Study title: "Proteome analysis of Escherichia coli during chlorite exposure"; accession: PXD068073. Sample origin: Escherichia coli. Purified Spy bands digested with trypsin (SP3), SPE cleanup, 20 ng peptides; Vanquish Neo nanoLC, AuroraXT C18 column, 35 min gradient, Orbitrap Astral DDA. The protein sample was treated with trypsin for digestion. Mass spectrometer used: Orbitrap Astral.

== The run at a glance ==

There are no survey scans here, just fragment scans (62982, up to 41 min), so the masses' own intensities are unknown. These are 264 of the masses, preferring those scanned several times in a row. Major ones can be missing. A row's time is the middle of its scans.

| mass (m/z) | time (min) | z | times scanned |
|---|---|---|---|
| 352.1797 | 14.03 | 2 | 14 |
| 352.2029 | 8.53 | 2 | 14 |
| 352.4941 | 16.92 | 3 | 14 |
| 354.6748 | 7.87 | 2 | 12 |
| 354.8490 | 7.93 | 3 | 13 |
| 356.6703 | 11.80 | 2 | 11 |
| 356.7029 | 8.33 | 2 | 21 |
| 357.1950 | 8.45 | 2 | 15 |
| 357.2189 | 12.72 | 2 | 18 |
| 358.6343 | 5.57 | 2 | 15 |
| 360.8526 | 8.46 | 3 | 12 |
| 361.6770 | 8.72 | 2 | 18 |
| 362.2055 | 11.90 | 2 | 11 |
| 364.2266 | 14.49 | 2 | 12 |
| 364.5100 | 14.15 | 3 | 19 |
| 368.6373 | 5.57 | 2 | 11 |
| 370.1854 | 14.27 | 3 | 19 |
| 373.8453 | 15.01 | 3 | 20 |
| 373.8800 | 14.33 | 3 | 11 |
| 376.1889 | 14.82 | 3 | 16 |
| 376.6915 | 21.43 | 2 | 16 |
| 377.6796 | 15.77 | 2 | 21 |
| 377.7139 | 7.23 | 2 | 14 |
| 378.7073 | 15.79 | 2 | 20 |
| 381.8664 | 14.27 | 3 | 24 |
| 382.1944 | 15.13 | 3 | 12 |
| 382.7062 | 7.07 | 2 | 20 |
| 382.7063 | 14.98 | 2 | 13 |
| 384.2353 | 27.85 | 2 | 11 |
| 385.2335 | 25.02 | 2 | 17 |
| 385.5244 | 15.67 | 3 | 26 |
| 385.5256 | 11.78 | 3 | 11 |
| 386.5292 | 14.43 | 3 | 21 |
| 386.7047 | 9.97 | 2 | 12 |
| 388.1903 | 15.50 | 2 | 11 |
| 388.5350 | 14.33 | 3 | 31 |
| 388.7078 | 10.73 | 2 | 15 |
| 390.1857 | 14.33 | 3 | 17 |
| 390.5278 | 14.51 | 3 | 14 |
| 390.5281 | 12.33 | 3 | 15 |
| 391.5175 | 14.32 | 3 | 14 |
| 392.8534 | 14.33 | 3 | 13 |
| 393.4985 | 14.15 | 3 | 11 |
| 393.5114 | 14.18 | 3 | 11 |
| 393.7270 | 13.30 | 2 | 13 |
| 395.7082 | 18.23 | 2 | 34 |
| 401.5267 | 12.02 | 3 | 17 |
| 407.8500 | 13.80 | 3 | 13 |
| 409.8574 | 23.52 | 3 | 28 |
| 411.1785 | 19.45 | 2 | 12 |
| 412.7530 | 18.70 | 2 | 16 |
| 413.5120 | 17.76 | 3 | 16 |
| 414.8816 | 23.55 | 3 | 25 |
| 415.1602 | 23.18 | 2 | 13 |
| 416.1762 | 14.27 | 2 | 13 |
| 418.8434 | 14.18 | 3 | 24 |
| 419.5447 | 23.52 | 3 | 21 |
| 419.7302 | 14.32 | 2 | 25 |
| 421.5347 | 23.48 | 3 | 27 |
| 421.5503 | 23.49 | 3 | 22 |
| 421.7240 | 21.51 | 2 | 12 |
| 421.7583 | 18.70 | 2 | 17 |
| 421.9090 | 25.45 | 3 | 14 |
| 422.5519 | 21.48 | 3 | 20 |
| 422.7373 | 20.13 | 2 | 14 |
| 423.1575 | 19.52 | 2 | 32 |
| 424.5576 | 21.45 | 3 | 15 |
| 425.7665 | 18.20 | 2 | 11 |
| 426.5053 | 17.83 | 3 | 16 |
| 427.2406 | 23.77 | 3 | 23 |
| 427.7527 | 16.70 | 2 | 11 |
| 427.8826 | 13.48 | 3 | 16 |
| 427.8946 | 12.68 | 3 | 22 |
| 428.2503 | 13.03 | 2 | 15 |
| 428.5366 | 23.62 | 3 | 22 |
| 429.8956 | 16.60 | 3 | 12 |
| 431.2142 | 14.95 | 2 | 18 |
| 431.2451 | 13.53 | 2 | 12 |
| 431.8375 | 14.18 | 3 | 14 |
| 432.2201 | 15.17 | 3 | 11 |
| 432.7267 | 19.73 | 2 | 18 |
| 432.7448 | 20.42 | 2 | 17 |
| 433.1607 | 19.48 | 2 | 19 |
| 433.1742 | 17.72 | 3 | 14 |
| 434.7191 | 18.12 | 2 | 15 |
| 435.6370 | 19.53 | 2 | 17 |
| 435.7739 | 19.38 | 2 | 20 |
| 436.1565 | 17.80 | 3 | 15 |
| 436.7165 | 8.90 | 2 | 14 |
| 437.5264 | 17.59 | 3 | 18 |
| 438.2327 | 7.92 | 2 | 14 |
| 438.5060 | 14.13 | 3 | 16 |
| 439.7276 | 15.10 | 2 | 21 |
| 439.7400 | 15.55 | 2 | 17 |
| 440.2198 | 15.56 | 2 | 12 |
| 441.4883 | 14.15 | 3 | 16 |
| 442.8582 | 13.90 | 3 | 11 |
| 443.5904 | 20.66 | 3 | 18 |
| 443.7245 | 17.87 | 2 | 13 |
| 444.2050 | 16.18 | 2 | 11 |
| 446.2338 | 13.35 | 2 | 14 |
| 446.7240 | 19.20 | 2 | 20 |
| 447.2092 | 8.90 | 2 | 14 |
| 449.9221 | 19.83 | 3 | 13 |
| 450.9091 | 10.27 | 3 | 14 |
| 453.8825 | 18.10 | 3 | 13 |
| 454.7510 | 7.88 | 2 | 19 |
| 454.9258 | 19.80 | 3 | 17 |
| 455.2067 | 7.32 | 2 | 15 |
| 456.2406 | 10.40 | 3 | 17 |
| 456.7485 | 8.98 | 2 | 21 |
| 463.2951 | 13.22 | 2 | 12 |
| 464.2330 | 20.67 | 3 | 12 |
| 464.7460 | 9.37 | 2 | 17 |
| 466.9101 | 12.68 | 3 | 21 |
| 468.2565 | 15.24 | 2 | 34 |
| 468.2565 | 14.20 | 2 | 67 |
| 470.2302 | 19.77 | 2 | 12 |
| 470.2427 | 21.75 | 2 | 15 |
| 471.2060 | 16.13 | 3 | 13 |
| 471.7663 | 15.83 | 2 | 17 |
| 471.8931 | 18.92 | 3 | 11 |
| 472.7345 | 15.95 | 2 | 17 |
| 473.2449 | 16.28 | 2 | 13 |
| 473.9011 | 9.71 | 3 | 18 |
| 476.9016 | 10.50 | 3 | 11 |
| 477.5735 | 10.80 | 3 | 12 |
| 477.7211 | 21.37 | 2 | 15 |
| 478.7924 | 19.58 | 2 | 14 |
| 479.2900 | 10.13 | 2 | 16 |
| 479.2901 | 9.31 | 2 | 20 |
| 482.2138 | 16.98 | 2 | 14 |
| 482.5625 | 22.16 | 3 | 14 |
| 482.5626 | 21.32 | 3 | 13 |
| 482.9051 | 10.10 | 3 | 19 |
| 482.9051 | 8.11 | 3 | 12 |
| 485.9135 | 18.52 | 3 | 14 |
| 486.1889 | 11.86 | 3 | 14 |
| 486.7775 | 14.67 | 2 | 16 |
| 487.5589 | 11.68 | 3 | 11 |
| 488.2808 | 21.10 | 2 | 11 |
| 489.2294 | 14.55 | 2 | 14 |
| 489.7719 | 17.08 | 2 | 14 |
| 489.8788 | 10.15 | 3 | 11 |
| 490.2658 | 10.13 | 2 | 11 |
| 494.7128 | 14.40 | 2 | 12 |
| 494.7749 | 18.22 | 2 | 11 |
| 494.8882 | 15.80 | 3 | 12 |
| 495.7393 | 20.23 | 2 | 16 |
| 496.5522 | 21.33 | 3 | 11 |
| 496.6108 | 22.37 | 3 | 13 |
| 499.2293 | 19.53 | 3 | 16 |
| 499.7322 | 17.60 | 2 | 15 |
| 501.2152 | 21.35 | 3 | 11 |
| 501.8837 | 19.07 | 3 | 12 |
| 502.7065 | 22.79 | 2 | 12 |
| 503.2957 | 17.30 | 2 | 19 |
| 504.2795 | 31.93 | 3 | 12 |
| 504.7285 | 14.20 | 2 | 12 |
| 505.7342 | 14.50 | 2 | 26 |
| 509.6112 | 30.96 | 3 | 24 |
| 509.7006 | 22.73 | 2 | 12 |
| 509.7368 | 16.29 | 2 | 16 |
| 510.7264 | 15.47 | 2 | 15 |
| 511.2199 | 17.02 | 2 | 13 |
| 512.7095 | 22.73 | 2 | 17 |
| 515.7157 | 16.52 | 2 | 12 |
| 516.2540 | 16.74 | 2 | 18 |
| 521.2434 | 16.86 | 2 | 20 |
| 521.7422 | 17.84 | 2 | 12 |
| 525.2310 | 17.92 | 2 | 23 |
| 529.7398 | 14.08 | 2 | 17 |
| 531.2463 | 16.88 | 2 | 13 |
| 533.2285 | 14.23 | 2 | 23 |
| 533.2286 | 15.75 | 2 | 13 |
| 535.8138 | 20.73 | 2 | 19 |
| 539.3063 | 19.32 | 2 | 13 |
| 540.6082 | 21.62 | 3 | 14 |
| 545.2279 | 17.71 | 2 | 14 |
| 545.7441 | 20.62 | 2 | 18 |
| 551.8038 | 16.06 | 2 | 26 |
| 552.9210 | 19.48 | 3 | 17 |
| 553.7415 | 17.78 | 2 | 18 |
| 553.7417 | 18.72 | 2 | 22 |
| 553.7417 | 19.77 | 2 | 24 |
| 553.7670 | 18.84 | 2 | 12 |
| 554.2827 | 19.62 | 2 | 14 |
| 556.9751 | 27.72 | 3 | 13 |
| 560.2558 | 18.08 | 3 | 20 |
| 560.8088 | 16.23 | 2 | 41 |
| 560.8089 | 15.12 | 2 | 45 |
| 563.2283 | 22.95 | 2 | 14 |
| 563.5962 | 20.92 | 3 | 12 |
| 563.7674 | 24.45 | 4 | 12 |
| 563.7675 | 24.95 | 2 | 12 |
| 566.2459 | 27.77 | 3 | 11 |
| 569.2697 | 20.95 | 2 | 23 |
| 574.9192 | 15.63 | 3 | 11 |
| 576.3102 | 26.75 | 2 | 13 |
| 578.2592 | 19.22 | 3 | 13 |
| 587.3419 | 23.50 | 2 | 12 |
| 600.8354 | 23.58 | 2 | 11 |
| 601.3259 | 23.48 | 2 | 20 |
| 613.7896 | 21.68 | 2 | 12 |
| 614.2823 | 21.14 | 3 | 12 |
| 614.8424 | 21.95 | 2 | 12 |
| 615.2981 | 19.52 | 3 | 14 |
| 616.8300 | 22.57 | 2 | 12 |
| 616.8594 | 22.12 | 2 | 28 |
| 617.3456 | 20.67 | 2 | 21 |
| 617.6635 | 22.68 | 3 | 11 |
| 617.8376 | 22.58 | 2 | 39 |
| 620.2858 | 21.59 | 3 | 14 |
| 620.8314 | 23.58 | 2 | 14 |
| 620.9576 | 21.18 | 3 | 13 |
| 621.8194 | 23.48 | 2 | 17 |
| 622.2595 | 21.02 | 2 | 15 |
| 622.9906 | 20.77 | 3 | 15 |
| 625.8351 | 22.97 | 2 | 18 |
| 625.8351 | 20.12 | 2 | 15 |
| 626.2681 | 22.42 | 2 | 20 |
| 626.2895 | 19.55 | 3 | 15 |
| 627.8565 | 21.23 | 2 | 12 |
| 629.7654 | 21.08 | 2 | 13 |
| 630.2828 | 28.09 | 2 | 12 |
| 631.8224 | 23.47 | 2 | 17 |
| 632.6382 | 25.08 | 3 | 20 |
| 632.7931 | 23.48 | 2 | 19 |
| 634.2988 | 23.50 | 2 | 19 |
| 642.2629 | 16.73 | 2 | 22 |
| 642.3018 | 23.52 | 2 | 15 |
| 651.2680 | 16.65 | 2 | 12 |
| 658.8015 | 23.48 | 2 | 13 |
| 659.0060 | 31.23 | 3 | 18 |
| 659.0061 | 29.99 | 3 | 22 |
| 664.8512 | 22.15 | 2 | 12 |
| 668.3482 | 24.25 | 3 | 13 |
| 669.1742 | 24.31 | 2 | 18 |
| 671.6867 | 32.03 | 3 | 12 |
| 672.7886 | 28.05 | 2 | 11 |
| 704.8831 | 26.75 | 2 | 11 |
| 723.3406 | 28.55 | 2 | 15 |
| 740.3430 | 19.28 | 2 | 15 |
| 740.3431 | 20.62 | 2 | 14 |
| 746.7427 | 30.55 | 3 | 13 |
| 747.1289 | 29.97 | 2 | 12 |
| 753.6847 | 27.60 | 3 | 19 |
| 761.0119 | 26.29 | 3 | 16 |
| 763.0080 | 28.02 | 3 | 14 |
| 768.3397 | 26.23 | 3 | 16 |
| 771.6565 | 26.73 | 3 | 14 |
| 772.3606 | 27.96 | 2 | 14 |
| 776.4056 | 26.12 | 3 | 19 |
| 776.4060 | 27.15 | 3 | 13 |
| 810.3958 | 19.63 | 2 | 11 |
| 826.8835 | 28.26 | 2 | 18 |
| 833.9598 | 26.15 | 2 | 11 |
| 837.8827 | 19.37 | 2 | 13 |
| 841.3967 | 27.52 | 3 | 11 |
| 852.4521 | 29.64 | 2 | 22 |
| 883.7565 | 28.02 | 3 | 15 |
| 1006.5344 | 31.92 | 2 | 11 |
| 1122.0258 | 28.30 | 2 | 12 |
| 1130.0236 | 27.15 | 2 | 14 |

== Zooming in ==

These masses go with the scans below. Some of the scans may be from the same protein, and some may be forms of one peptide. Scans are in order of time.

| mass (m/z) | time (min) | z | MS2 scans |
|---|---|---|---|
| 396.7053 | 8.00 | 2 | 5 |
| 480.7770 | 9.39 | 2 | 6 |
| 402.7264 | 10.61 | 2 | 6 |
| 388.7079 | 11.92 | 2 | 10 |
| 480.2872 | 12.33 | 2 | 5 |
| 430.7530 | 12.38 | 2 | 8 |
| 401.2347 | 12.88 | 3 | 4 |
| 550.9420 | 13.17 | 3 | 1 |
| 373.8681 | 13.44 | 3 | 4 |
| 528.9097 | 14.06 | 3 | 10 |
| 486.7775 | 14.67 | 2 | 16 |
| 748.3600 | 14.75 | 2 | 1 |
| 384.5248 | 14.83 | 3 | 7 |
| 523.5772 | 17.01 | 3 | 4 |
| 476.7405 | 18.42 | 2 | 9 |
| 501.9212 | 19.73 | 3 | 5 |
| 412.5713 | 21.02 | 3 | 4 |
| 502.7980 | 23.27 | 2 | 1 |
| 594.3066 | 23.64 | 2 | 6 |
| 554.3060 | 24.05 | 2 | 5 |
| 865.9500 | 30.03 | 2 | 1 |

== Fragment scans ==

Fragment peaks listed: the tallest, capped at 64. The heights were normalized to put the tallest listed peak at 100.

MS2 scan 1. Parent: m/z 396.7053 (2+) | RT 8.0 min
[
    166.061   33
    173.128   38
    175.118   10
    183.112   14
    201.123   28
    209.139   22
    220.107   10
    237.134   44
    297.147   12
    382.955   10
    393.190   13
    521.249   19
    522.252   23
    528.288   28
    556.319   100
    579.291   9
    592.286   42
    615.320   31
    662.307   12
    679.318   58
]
Marked peaks: 173.128: a2, 175.118: y1, 183.112: b2-H2O, 201.123: b2, 393.190: y3, 521.249: y4, 528.288: y5-CH4SO, 592.286: y5, 615.320: y6-CH4SO, 679.318: y6
Rank 1: LSAQM(+15.99)AR (very high)
From: cAMP-activated global transcriptional regulator CRP (crp, P0ACK0)

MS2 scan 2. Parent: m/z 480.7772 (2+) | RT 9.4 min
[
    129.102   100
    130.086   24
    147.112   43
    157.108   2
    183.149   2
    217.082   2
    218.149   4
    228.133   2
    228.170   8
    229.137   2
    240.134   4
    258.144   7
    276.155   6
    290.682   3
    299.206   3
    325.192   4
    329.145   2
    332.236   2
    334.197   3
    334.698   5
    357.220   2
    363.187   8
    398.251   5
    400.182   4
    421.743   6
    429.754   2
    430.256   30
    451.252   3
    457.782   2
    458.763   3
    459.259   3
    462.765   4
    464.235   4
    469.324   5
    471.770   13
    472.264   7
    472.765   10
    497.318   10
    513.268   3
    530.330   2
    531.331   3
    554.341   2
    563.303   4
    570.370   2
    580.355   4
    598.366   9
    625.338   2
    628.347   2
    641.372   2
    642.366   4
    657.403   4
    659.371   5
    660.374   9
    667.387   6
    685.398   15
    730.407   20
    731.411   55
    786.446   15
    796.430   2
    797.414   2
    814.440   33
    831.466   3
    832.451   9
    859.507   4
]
Marked peaks: 129.102: y1-H2O, 130.086: y1-NH3, 147.112: y1, 258.144: y2-H2O, 276.155: y2, 290.682: b5-H2O++, 334.197: b6-H2O++, 363.187: y3, 398.251: b3, 464.235: y4, 469.324: a4, 471.770: precursor-H2O++, 472.264: precursor-NH3++, 497.318: b4, 563.303: y5, 570.370: a5, 580.355: b5-H2O, 598.366: b5, 657.403: a6, 667.387: b6-H2O, 685.398: b6, 786.446: a7, 796.430: b7-H2O, 797.414: b7-NH3, 814.440: b7
Rank 1: RLQVTSEK (very high)
From: cAMP-activated global transcriptional regulator CRP (crp, P0ACK0)
Probably mixed in: VKAEAQIAK (2+, m/z 479.29): 218.149: y2, 228.170: b2, 299.206: b3, 530.330: y5, 659.371: y6, 730.407: y7

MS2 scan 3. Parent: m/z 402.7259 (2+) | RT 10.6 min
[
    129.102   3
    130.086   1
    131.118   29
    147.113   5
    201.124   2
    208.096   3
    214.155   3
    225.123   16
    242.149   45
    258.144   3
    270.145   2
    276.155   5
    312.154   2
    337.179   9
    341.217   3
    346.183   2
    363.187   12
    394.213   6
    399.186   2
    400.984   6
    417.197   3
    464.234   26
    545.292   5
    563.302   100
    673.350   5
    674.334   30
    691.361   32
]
Compared with scan 2, this peptide measures about 156.10 Da lighter. Shared peaks include that scan's y1, y2, y3, y4 and y5. Moved by the same mass: that scan's b3 to 242.149 (b2 here), b4 to 341.217 (b3 here).
Marked peaks: 129.102: y1-H2O, 130.086: y1-NH3, 147.113: y1, 201.124: internal-VT, 214.155: a2, 225.123: b2-NH3, 242.149: b2, 258.144: y2-H2O, 276.155: y2, 337.179: y6-H2O++, 341.217: b3, 346.183: y6++, 363.187: y3, 394.213: precursor-NH3++, 417.197: internal-VTSE, 464.234: y4, 545.292: y5-H2O, 563.302: y5, 673.350: y6-H2O, 674.334: y6-NH3, 691.361: y6
Rank 1: LQVTSEK (very high)
From: cAMP-activated global transcriptional regulator CRP (crp, P0ACK0)

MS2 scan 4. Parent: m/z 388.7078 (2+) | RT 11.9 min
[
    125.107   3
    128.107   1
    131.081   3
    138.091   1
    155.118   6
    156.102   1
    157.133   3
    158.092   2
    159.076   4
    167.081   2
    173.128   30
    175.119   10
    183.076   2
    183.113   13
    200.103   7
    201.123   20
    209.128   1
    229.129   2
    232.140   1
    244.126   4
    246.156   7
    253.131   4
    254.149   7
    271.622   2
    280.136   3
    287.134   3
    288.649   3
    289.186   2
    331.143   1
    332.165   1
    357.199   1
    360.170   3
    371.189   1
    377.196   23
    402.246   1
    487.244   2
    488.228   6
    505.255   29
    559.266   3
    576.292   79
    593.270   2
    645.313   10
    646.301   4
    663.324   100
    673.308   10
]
Against scan 1, the neutral mass is about 16.00 Da lighter. The peaks in common include scan 1's b2 and y1. Moved by the same mass: scan 1's y3 to 377.196, y4 to 505.255, y5 to 576.292, y6 to 663.324.
Marked peaks: 131.081: internal-SA-CO, 158.092: y1-NH3, 159.076: internal-SA, 173.128: a2, 175.119: y1, 183.113: b2-H2O, 200.103: internal-AQ, 201.123: b2, 229.129: y2-NH3, 246.156: y2, 253.131: y4++, 254.149: b3-H2O, 280.136: y5-NH3++, 287.134: internal-SAQ, 288.649: y5++, 331.143: internal-AQM, 332.165: y6++, 360.170: y3-NH3, 377.196: y3, 487.244: y4-H2O, 488.228: y4-NH3, 505.255: y4, 559.266: y5-NH3, 576.292: y5, 645.313: y6-H2O, 646.301: y6-NH3, 663.324: y6
Rank 1: LSAQMAR (very high)
From: cAMP-activated global transcriptional regulator CRP (crp, P0ACK0)

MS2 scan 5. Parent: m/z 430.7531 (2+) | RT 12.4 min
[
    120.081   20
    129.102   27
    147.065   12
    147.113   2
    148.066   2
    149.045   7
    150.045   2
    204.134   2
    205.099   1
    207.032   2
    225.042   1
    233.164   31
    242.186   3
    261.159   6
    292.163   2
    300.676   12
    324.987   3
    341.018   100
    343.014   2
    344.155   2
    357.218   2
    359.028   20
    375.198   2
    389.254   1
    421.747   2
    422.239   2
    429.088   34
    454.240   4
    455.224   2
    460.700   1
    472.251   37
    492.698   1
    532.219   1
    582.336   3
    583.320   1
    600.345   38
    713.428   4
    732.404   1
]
Marked peaks: 120.081: immonium F, 129.102: y1-H2O, 147.113: y1, 204.134: y2, 233.164: a2, 242.186: internal-IK, 261.159: b2, 292.163: y6-NH3++, 300.676: y6++, 357.218: y7++, 375.198: y4, 389.254: b3, 421.747: precursor-H2O++, 422.239: precursor-NH3++, 455.224: y5-NH3, 472.251: y5, 583.320: y6-NH3, 600.345: y6, 713.428: y7
Rank 1: FIKPGNGK (very high)
From: Small ribosomal subunit protein uS9 (rpsI, P0A7X5)

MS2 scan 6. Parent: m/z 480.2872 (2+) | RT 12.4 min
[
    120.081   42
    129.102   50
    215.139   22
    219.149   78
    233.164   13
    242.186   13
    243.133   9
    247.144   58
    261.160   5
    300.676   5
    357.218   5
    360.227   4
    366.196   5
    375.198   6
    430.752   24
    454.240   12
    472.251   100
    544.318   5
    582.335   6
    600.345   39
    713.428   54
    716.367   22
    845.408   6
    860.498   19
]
Compared with scan 5, the neutral mass is about 99.07 Da heavier. Shared peaks include that scan's y4, y5, y6, y6++, y7 and y7++. Shifted by that mass: scan 5's b2 to 360.227 (b3 here).
Marked peaks: 120.081: immonium F, 129.102: y1-H2O, 219.149: a2, 233.164: internal-FI-CO, 242.186: internal-IK, 247.144: b2, 261.160: internal-FI, 300.676: y6++, 357.218: y7++, 360.227: b3, 375.198: y4, 430.752: y8++, 472.251: y5, 600.345: y6, 713.428: y7, 860.498: y8
Rank 1: VFIKPGNGK (very high)
From: Small ribosomal subunit protein uS9 (rpsI, P0A7X5)

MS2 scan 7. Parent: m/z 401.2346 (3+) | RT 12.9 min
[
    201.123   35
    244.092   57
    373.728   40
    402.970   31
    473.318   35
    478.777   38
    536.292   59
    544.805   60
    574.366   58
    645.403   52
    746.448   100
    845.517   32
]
Marked peaks: 201.123: internal-VT, 244.092: internal-NE, 373.728: y7++, 473.318: y4, 478.777: y9-H2O++, 536.292: y10-NH3++, 544.805: y10++, 574.366: y5, 645.403: y6, 746.448: y7, 845.517: y8
Rank 1: INEVTATAVKR (very high)
From: Glucans biosynthesis protein G (mdoG, P67556)

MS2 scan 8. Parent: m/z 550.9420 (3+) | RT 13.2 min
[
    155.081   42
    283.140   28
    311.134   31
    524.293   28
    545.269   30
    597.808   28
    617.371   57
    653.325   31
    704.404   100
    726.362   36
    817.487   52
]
Marked peaks: 311.134: b4-NH3, 524.293: y9++, 545.269: precursor-NH3+++, 597.808: y10++, 617.371: y5, 653.325: y11-H2O++, 704.404: y6, 726.362: y13++, 817.487: y7
Rank 1: QAGAEM(+15.99)TELSTNVKR (high)
From: Aminoalkylphosphonate N-acetyltransferase (phnO, P16691)

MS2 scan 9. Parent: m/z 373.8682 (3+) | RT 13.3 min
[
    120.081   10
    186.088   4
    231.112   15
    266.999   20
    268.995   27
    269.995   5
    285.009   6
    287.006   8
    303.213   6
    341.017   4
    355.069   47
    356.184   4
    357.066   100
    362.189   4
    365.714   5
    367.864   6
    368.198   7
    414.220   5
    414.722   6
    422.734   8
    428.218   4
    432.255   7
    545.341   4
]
Marked peaks: 120.081: immonium F, 303.213: y2, 365.714: y6++, 367.864: precursor-H2O+++, 368.198: precursor-H2O+++ M+1, 414.220: y7-NH3++, 414.722: y7-NH3++ M+1, 422.734: y7++, 432.255: y3, 545.341: y4
Rank 1: QFNANLEKR (moderate)

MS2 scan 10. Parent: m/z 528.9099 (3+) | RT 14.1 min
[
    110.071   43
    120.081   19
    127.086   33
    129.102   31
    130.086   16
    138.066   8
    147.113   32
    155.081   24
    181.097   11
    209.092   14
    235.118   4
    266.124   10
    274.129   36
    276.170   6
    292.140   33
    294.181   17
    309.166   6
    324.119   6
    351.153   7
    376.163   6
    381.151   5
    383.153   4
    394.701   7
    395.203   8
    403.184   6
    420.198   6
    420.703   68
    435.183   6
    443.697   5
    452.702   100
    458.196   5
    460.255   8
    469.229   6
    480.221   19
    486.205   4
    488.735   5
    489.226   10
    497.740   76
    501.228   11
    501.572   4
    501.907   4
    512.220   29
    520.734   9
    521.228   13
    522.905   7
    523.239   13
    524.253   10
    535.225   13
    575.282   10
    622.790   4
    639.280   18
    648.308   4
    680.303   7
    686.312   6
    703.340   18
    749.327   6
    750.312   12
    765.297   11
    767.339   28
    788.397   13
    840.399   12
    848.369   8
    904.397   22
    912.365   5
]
Marked peaks: 110.071: immonium H, 129.102: y1-H2O, 130.086: y1-NH3, 147.113: y1, 209.092: b2-NH3, 324.119: b3-NH3, 394.701: y7++, 522.905: precursor-H2O+++, 523.239: precursor-H2O+++ M+1, 622.790: y11++, 648.308: y12-CH4SO++, 680.303: y12++, 788.397: y7
Rank 1: QPDAM(+15.99)THPDGMQIK (high)
From: cAMP-activated global transcriptional regulator CRP (crp, P0ACK0)

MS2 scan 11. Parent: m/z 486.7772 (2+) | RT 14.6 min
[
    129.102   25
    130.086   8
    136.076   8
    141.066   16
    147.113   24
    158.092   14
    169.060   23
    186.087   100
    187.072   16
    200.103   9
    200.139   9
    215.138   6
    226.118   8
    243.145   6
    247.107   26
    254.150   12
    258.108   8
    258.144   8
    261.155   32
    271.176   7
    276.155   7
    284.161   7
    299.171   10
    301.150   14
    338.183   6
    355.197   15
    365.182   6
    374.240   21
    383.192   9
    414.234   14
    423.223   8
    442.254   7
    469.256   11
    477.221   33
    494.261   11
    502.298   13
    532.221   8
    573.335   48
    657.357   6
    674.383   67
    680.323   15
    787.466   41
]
Marked peaks: 129.102: y1-H2O, 130.086: y1-NH3, 147.113: y1, 158.092: a2, 169.060: b2-NH3, 186.087: b2, 200.103: internal-AQ, 215.138: internal-LT, 243.145: y2-H2O, 261.155: y2, 271.176: a3, 299.171: b3, 301.150: internal-TAQ, 374.240: y3, 383.192: b4-NH3, 414.234: internal-LTAQ, 442.254: y8-H2O++, 502.298: y4, 573.335: y5, 657.357: y6-NH3, 674.383: y6, 787.466: y7
Rank 1: ANLTAQINK (very high)
From: Small ribosomal subunit protein bS20 (rpsT, P0A7U9)

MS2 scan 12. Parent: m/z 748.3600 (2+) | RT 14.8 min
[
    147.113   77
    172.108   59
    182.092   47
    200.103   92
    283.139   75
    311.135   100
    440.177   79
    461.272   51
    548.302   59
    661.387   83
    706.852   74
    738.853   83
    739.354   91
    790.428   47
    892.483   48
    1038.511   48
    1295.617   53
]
Marked peaks: 147.113: y1, 172.108: a2, 182.092: b2-H2O, 200.103: b2, 311.135: b4-NH3, 440.177: b5-NH3, 461.272: y4, 548.302: y5, 661.387: y6, 738.853: precursor-H2O++, 739.354: precursor-H2O++ M+1, 790.428: y7, 1038.511: y9, 1295.617: y12
Rank 1: QAGAEM(+15.99)TELSTNVK selected as M+1 (very high)
From: Aminoalkylphosphonate N-acetyltransferase (phnO, P16691)

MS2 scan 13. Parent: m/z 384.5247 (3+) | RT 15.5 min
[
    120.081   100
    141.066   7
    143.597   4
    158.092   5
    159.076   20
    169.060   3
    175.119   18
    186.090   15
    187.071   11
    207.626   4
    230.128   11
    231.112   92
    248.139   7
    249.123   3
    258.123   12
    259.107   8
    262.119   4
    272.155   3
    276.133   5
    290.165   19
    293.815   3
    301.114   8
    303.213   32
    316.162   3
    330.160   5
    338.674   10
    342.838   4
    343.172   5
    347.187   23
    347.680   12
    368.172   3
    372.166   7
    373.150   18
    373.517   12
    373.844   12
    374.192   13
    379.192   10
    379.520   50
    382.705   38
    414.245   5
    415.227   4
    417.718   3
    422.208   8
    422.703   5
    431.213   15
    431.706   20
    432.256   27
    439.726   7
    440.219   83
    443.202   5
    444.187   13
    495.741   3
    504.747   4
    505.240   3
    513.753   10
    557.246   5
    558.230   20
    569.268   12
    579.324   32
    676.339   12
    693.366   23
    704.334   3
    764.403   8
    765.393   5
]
Marked peaks: 120.081: immonium F, 330.160: y3-NH3, 347.187: y3, 676.339: b6
Rank 1: FDNIVSEAEK (low)
From: Putative DNA primase (C4TIF7), if the peptide is right
Probably mixed in: QFNANFEKR (3+, m/z 385.19): 175.119: y1, 276.133: b2, 303.213: y2, 432.256: y3, 579.324: y4, 693.366: y5, 764.403: y6

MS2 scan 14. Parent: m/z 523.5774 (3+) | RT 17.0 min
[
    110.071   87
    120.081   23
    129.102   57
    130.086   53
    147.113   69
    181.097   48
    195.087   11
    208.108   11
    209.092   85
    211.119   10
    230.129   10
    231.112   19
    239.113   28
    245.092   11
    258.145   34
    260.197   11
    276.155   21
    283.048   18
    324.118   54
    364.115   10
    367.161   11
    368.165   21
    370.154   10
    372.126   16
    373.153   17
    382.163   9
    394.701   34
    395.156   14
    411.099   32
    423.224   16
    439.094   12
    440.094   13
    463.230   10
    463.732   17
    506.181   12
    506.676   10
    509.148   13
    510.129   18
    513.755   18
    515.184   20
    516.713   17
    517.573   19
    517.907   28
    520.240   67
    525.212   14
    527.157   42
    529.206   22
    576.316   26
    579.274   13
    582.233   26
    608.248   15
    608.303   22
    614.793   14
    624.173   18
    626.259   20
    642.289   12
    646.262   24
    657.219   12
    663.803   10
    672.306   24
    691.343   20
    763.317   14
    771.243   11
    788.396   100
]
Compared with scan 10, the neutral mass is about 16.00 Da lighter. Recurring here: scan 10's y1, y7 and y7++. Moved by the same mass, divided by the ion's charge: that scan's y11++ to 614.793, y12++ to 672.306.
Marked peaks: 110.071: immonium H, 129.102: y1-H2O, 130.086: y1-NH3, 147.113: y1, 208.108: b2-H2O, 209.092: b2-NH3, 211.119: internal-TH-CO, 239.113: internal-TH, 260.197: y2, 324.118: b3-NH3, 370.154: internal-MTH, 382.163: b7-H2O++, 394.701: y7++, 395.156: b4-NH3, 463.230: y8++, 513.755: y9++, 516.713: b10-H2O++, 517.573: precursor-H2O+++, 517.907: precursor-NH3+++, 525.212: b5-H2O, 529.206: internal-PDGMQ, 576.316: y5, 579.274: y10++, 582.233: b11-H2O++, 614.793: y11++, 626.259: b6-H2O, 642.289: internal-PDGMQI, 646.262: b12-H2O++, 672.306: y12++, 691.343: y6, 763.317: b7-H2O, 788.396: y7
Rank 1: QPDAMTHPDGMQIK (very high)
From: cAMP-activated global transcriptional regulator CRP (crp, P0ACK0)

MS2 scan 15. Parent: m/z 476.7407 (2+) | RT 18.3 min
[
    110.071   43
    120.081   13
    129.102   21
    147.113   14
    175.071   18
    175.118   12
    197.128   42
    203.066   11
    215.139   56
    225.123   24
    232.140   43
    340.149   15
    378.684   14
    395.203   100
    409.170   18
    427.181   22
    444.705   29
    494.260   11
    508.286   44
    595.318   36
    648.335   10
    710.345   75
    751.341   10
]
Marked peaks: 175.071: internal-DS-CO, 175.118: y1, 203.066: internal-DS, 215.139: a2, 225.123: b2-H2O, 232.140: y2, 340.149: b3-H2O, 395.203: y3, 427.181: b4-H2O, 508.286: y4, 595.318: y5, 710.345: y6
Rank 1: ELDSLYGR (very high)
From: SsrA-binding protein (smpB, P0A834)

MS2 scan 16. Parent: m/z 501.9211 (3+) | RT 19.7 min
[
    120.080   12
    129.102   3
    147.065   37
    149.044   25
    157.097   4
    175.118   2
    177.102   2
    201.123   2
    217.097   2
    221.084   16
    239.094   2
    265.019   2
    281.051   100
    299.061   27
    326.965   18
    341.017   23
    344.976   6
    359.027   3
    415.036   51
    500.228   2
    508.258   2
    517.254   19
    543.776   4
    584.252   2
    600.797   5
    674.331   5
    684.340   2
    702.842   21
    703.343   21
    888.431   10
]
Marked peaks: 120.080: immonium F, 129.102: a2, 157.097: b2, 175.118: y1, 500.228: y4-NH3, 508.258: y8++, 517.254: y4, 543.776: y9++, 600.797: y10++, 674.331: y11++, 702.842: y12++, 703.343: y12++ M+1
Rank 1: VGFNANLRDPNMR (very high)
From: Aminoalkylphosphonate N-acetyltransferase (phnO, P16691)

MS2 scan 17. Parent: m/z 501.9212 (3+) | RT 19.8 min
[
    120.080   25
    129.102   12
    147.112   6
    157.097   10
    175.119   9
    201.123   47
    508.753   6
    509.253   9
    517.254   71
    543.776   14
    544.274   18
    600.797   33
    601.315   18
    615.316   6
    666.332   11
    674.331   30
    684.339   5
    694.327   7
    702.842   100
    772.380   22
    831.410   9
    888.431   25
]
The same precursor as scan 16 and at about the same time. The peaks in common include scan 16's b2, y1, y4, y9++, y10++, y11++ and y12++.
Marked peaks: 120.080: immonium F, 129.102: a2, 157.097: b2, 175.119: y1, 517.254: y4, 543.776: y9++, 544.274: y9++ M+1, 600.797: y10++, 674.331: y11++, 694.327: y12-NH3++, 702.842: y12++
Rank 1: VGFNANLRDPNMR (very high)
From: Aminoalkylphosphonate N-acetyltransferase (phnO, P16691)

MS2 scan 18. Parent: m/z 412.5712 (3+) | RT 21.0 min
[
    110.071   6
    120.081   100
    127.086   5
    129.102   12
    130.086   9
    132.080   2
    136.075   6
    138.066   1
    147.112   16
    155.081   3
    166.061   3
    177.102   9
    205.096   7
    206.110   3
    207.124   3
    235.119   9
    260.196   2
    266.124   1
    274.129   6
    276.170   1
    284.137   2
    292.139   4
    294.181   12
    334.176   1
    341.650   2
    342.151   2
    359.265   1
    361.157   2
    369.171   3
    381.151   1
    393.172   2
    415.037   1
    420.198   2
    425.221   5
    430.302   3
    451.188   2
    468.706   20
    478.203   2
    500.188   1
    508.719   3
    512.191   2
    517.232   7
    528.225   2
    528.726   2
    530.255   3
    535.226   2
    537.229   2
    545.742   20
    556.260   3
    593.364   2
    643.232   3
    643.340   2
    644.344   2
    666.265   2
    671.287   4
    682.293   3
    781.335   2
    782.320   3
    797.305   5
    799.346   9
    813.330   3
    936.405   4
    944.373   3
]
Marked peaks: 120.081: b2-H2O++, 129.102: y1-H2O, 130.086: y1-NH3, 136.075: immonium Y, 147.112: y1, 260.196: y2, 334.176: internal-YAV, 359.265: y3, 430.302: y4, 530.255: b5, 593.364: y5, 643.340: b6
Rank 1: KQTGDLYAVLK (very high)
From: Curved DNA-binding protein (cbpA, Q7AFV7)
Probably mixed in: FGPHQDMMFK (3+, m/z 413.19): 205.096: b2, 294.181: y2, 425.221: y3, 556.260: y4, 671.287: y5, 682.293: b6, 799.346: y6, 813.330: b7, 936.405: y7, 944.373: b8

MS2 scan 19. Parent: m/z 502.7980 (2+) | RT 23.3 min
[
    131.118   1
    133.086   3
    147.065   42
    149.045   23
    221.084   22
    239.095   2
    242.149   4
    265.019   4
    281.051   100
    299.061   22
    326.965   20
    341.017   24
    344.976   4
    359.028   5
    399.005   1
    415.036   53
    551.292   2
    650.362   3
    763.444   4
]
Marked peaks: 242.149: b2, 551.292: y5, 650.362: y6, 763.444: y7
Rank 1: LQLVGVGYR (high)
From: Large ribosomal subunit protein uL6 (rplF, P0AG57)

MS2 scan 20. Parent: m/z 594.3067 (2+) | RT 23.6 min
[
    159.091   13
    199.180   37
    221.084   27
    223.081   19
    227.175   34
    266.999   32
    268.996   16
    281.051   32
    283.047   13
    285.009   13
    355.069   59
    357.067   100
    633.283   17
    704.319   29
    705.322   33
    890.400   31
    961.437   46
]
Marked peaks: 159.091: immonium W, 199.180: a2, 227.175: b2, 633.283: y5, 704.319: y6, 890.400: y7, 961.437: y8
Rank 1: LLAWAEEEAR (high)
From: Aminoalkylphosphonate N-acetyltransferase (phnO, P16691)

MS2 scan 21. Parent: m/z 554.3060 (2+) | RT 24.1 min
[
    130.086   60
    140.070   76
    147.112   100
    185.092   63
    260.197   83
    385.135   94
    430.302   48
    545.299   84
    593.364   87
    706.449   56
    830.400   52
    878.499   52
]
Relative to scan 18, this peptide measures about 128.09 Da lighter. The peaks in common include scan 18's y1, y2, y4 and y5.
Marked peaks: 130.086: y1-NH3, 147.112: y1, 260.197: y2, 385.135: b4-NH3, 430.302: y4, 545.299: precursor-H2O++, 593.364: y5, 706.449: y6, 830.400: b8-H2O, 878.499: y8
Rank 1: QTGDLYAVLK (very high)
From: Curved DNA-binding protein (cbpA, Q7AFV7)

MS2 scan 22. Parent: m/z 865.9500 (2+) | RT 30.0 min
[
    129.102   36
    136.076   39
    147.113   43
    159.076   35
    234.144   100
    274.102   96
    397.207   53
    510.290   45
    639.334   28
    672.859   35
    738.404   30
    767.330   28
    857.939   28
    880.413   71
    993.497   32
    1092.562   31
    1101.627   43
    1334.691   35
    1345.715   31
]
Marked peaks: 129.102: y1-H2O, 136.076: immonium Y, 147.113: y1, 159.076: b2, 234.144: y2, 274.102: b3, 397.207: y3, 510.290: y4, 639.334: y5, 672.859: y11++, 738.404: y6, 767.330: b7, 880.413: b8, 993.497: b9, 1092.562: b10, 1101.627: y9, 1334.691: b12
Rank 1: SADINEHLIVELYSK (very high)
From: Small ribosomal subunit protein uS4 (rpsD, P0A7W0)

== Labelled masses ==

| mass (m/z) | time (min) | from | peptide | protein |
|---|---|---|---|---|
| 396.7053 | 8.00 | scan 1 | LSAQM(+15.99)AR | crp |
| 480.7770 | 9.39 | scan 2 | RLQVTSEK | crp |
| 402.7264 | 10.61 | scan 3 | LQVTSEK | crp |
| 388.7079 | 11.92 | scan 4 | LSAQMAR | crp |
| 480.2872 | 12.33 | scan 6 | VFIKPGNGK | rpsI |
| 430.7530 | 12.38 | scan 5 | FIKPGNGK | rpsI |
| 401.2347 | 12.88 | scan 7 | INEVTATAVKR | mdoG |
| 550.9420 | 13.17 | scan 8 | QAGAEM(+15.99)TELSTNVKR | phnO |
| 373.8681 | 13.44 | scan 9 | QFNANLEKR (uncertain) | - |
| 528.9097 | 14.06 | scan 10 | QPDAM(+15.99)THPDGMQIK | crp |
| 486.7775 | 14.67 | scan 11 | ANLTAQINK | rpsT |
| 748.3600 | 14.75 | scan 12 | QAGAEM(+15.99)TELSTNVK selected as M+1 | phnO |
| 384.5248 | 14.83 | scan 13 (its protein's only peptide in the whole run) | FDNIVSEAEK (uncertain) | Putative DNA primase (C4TIF7), if the peptide is right (rests on one peptide) |
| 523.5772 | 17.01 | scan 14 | QPDAMTHPDGMQIK | crp |
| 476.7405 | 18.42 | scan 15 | ELDSLYGR | smpB |
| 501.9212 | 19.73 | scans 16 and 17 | VGFNANLRDPNMR | phnO |
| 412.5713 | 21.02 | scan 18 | KQTGDLYAVLK | cbpA |
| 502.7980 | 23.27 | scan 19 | LQLVGVGYR | rplF |
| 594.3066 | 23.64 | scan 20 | LLAWAEEEAR | phnO |
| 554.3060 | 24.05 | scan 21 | QTGDLYAVLK | cbpA |
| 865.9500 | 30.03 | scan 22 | SADINEHLIVELYSK | rpsD |

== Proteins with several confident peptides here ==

- Scans 1, 2, 3, 4, 10 and 14: 4 peptides of cAMP-activated global transcriptional regulator CRP (crp, P0ACK0). These scans cover residues 117-131 and 154-167 of its 210 residues.
- Scans 5 and 6: 2 peptides of Small ribosomal subunit protein uS9 (rpsI, P0A7X5). These scans cover residues 19-27 of its 130 residues.
- Scans 8, 12, 16, 17 and 20: 4 peptides of Aminoalkylphosphonate N-acetyltransferase (phnO, P16691). These scans cover residues 36-48 and 97-121 of its 144 residues.
- Scans 18 and 21: 2 peptides of Curved DNA-binding protein (cbpA, Q7AFV7). These scans cover residues 262-272 of its 306 residues.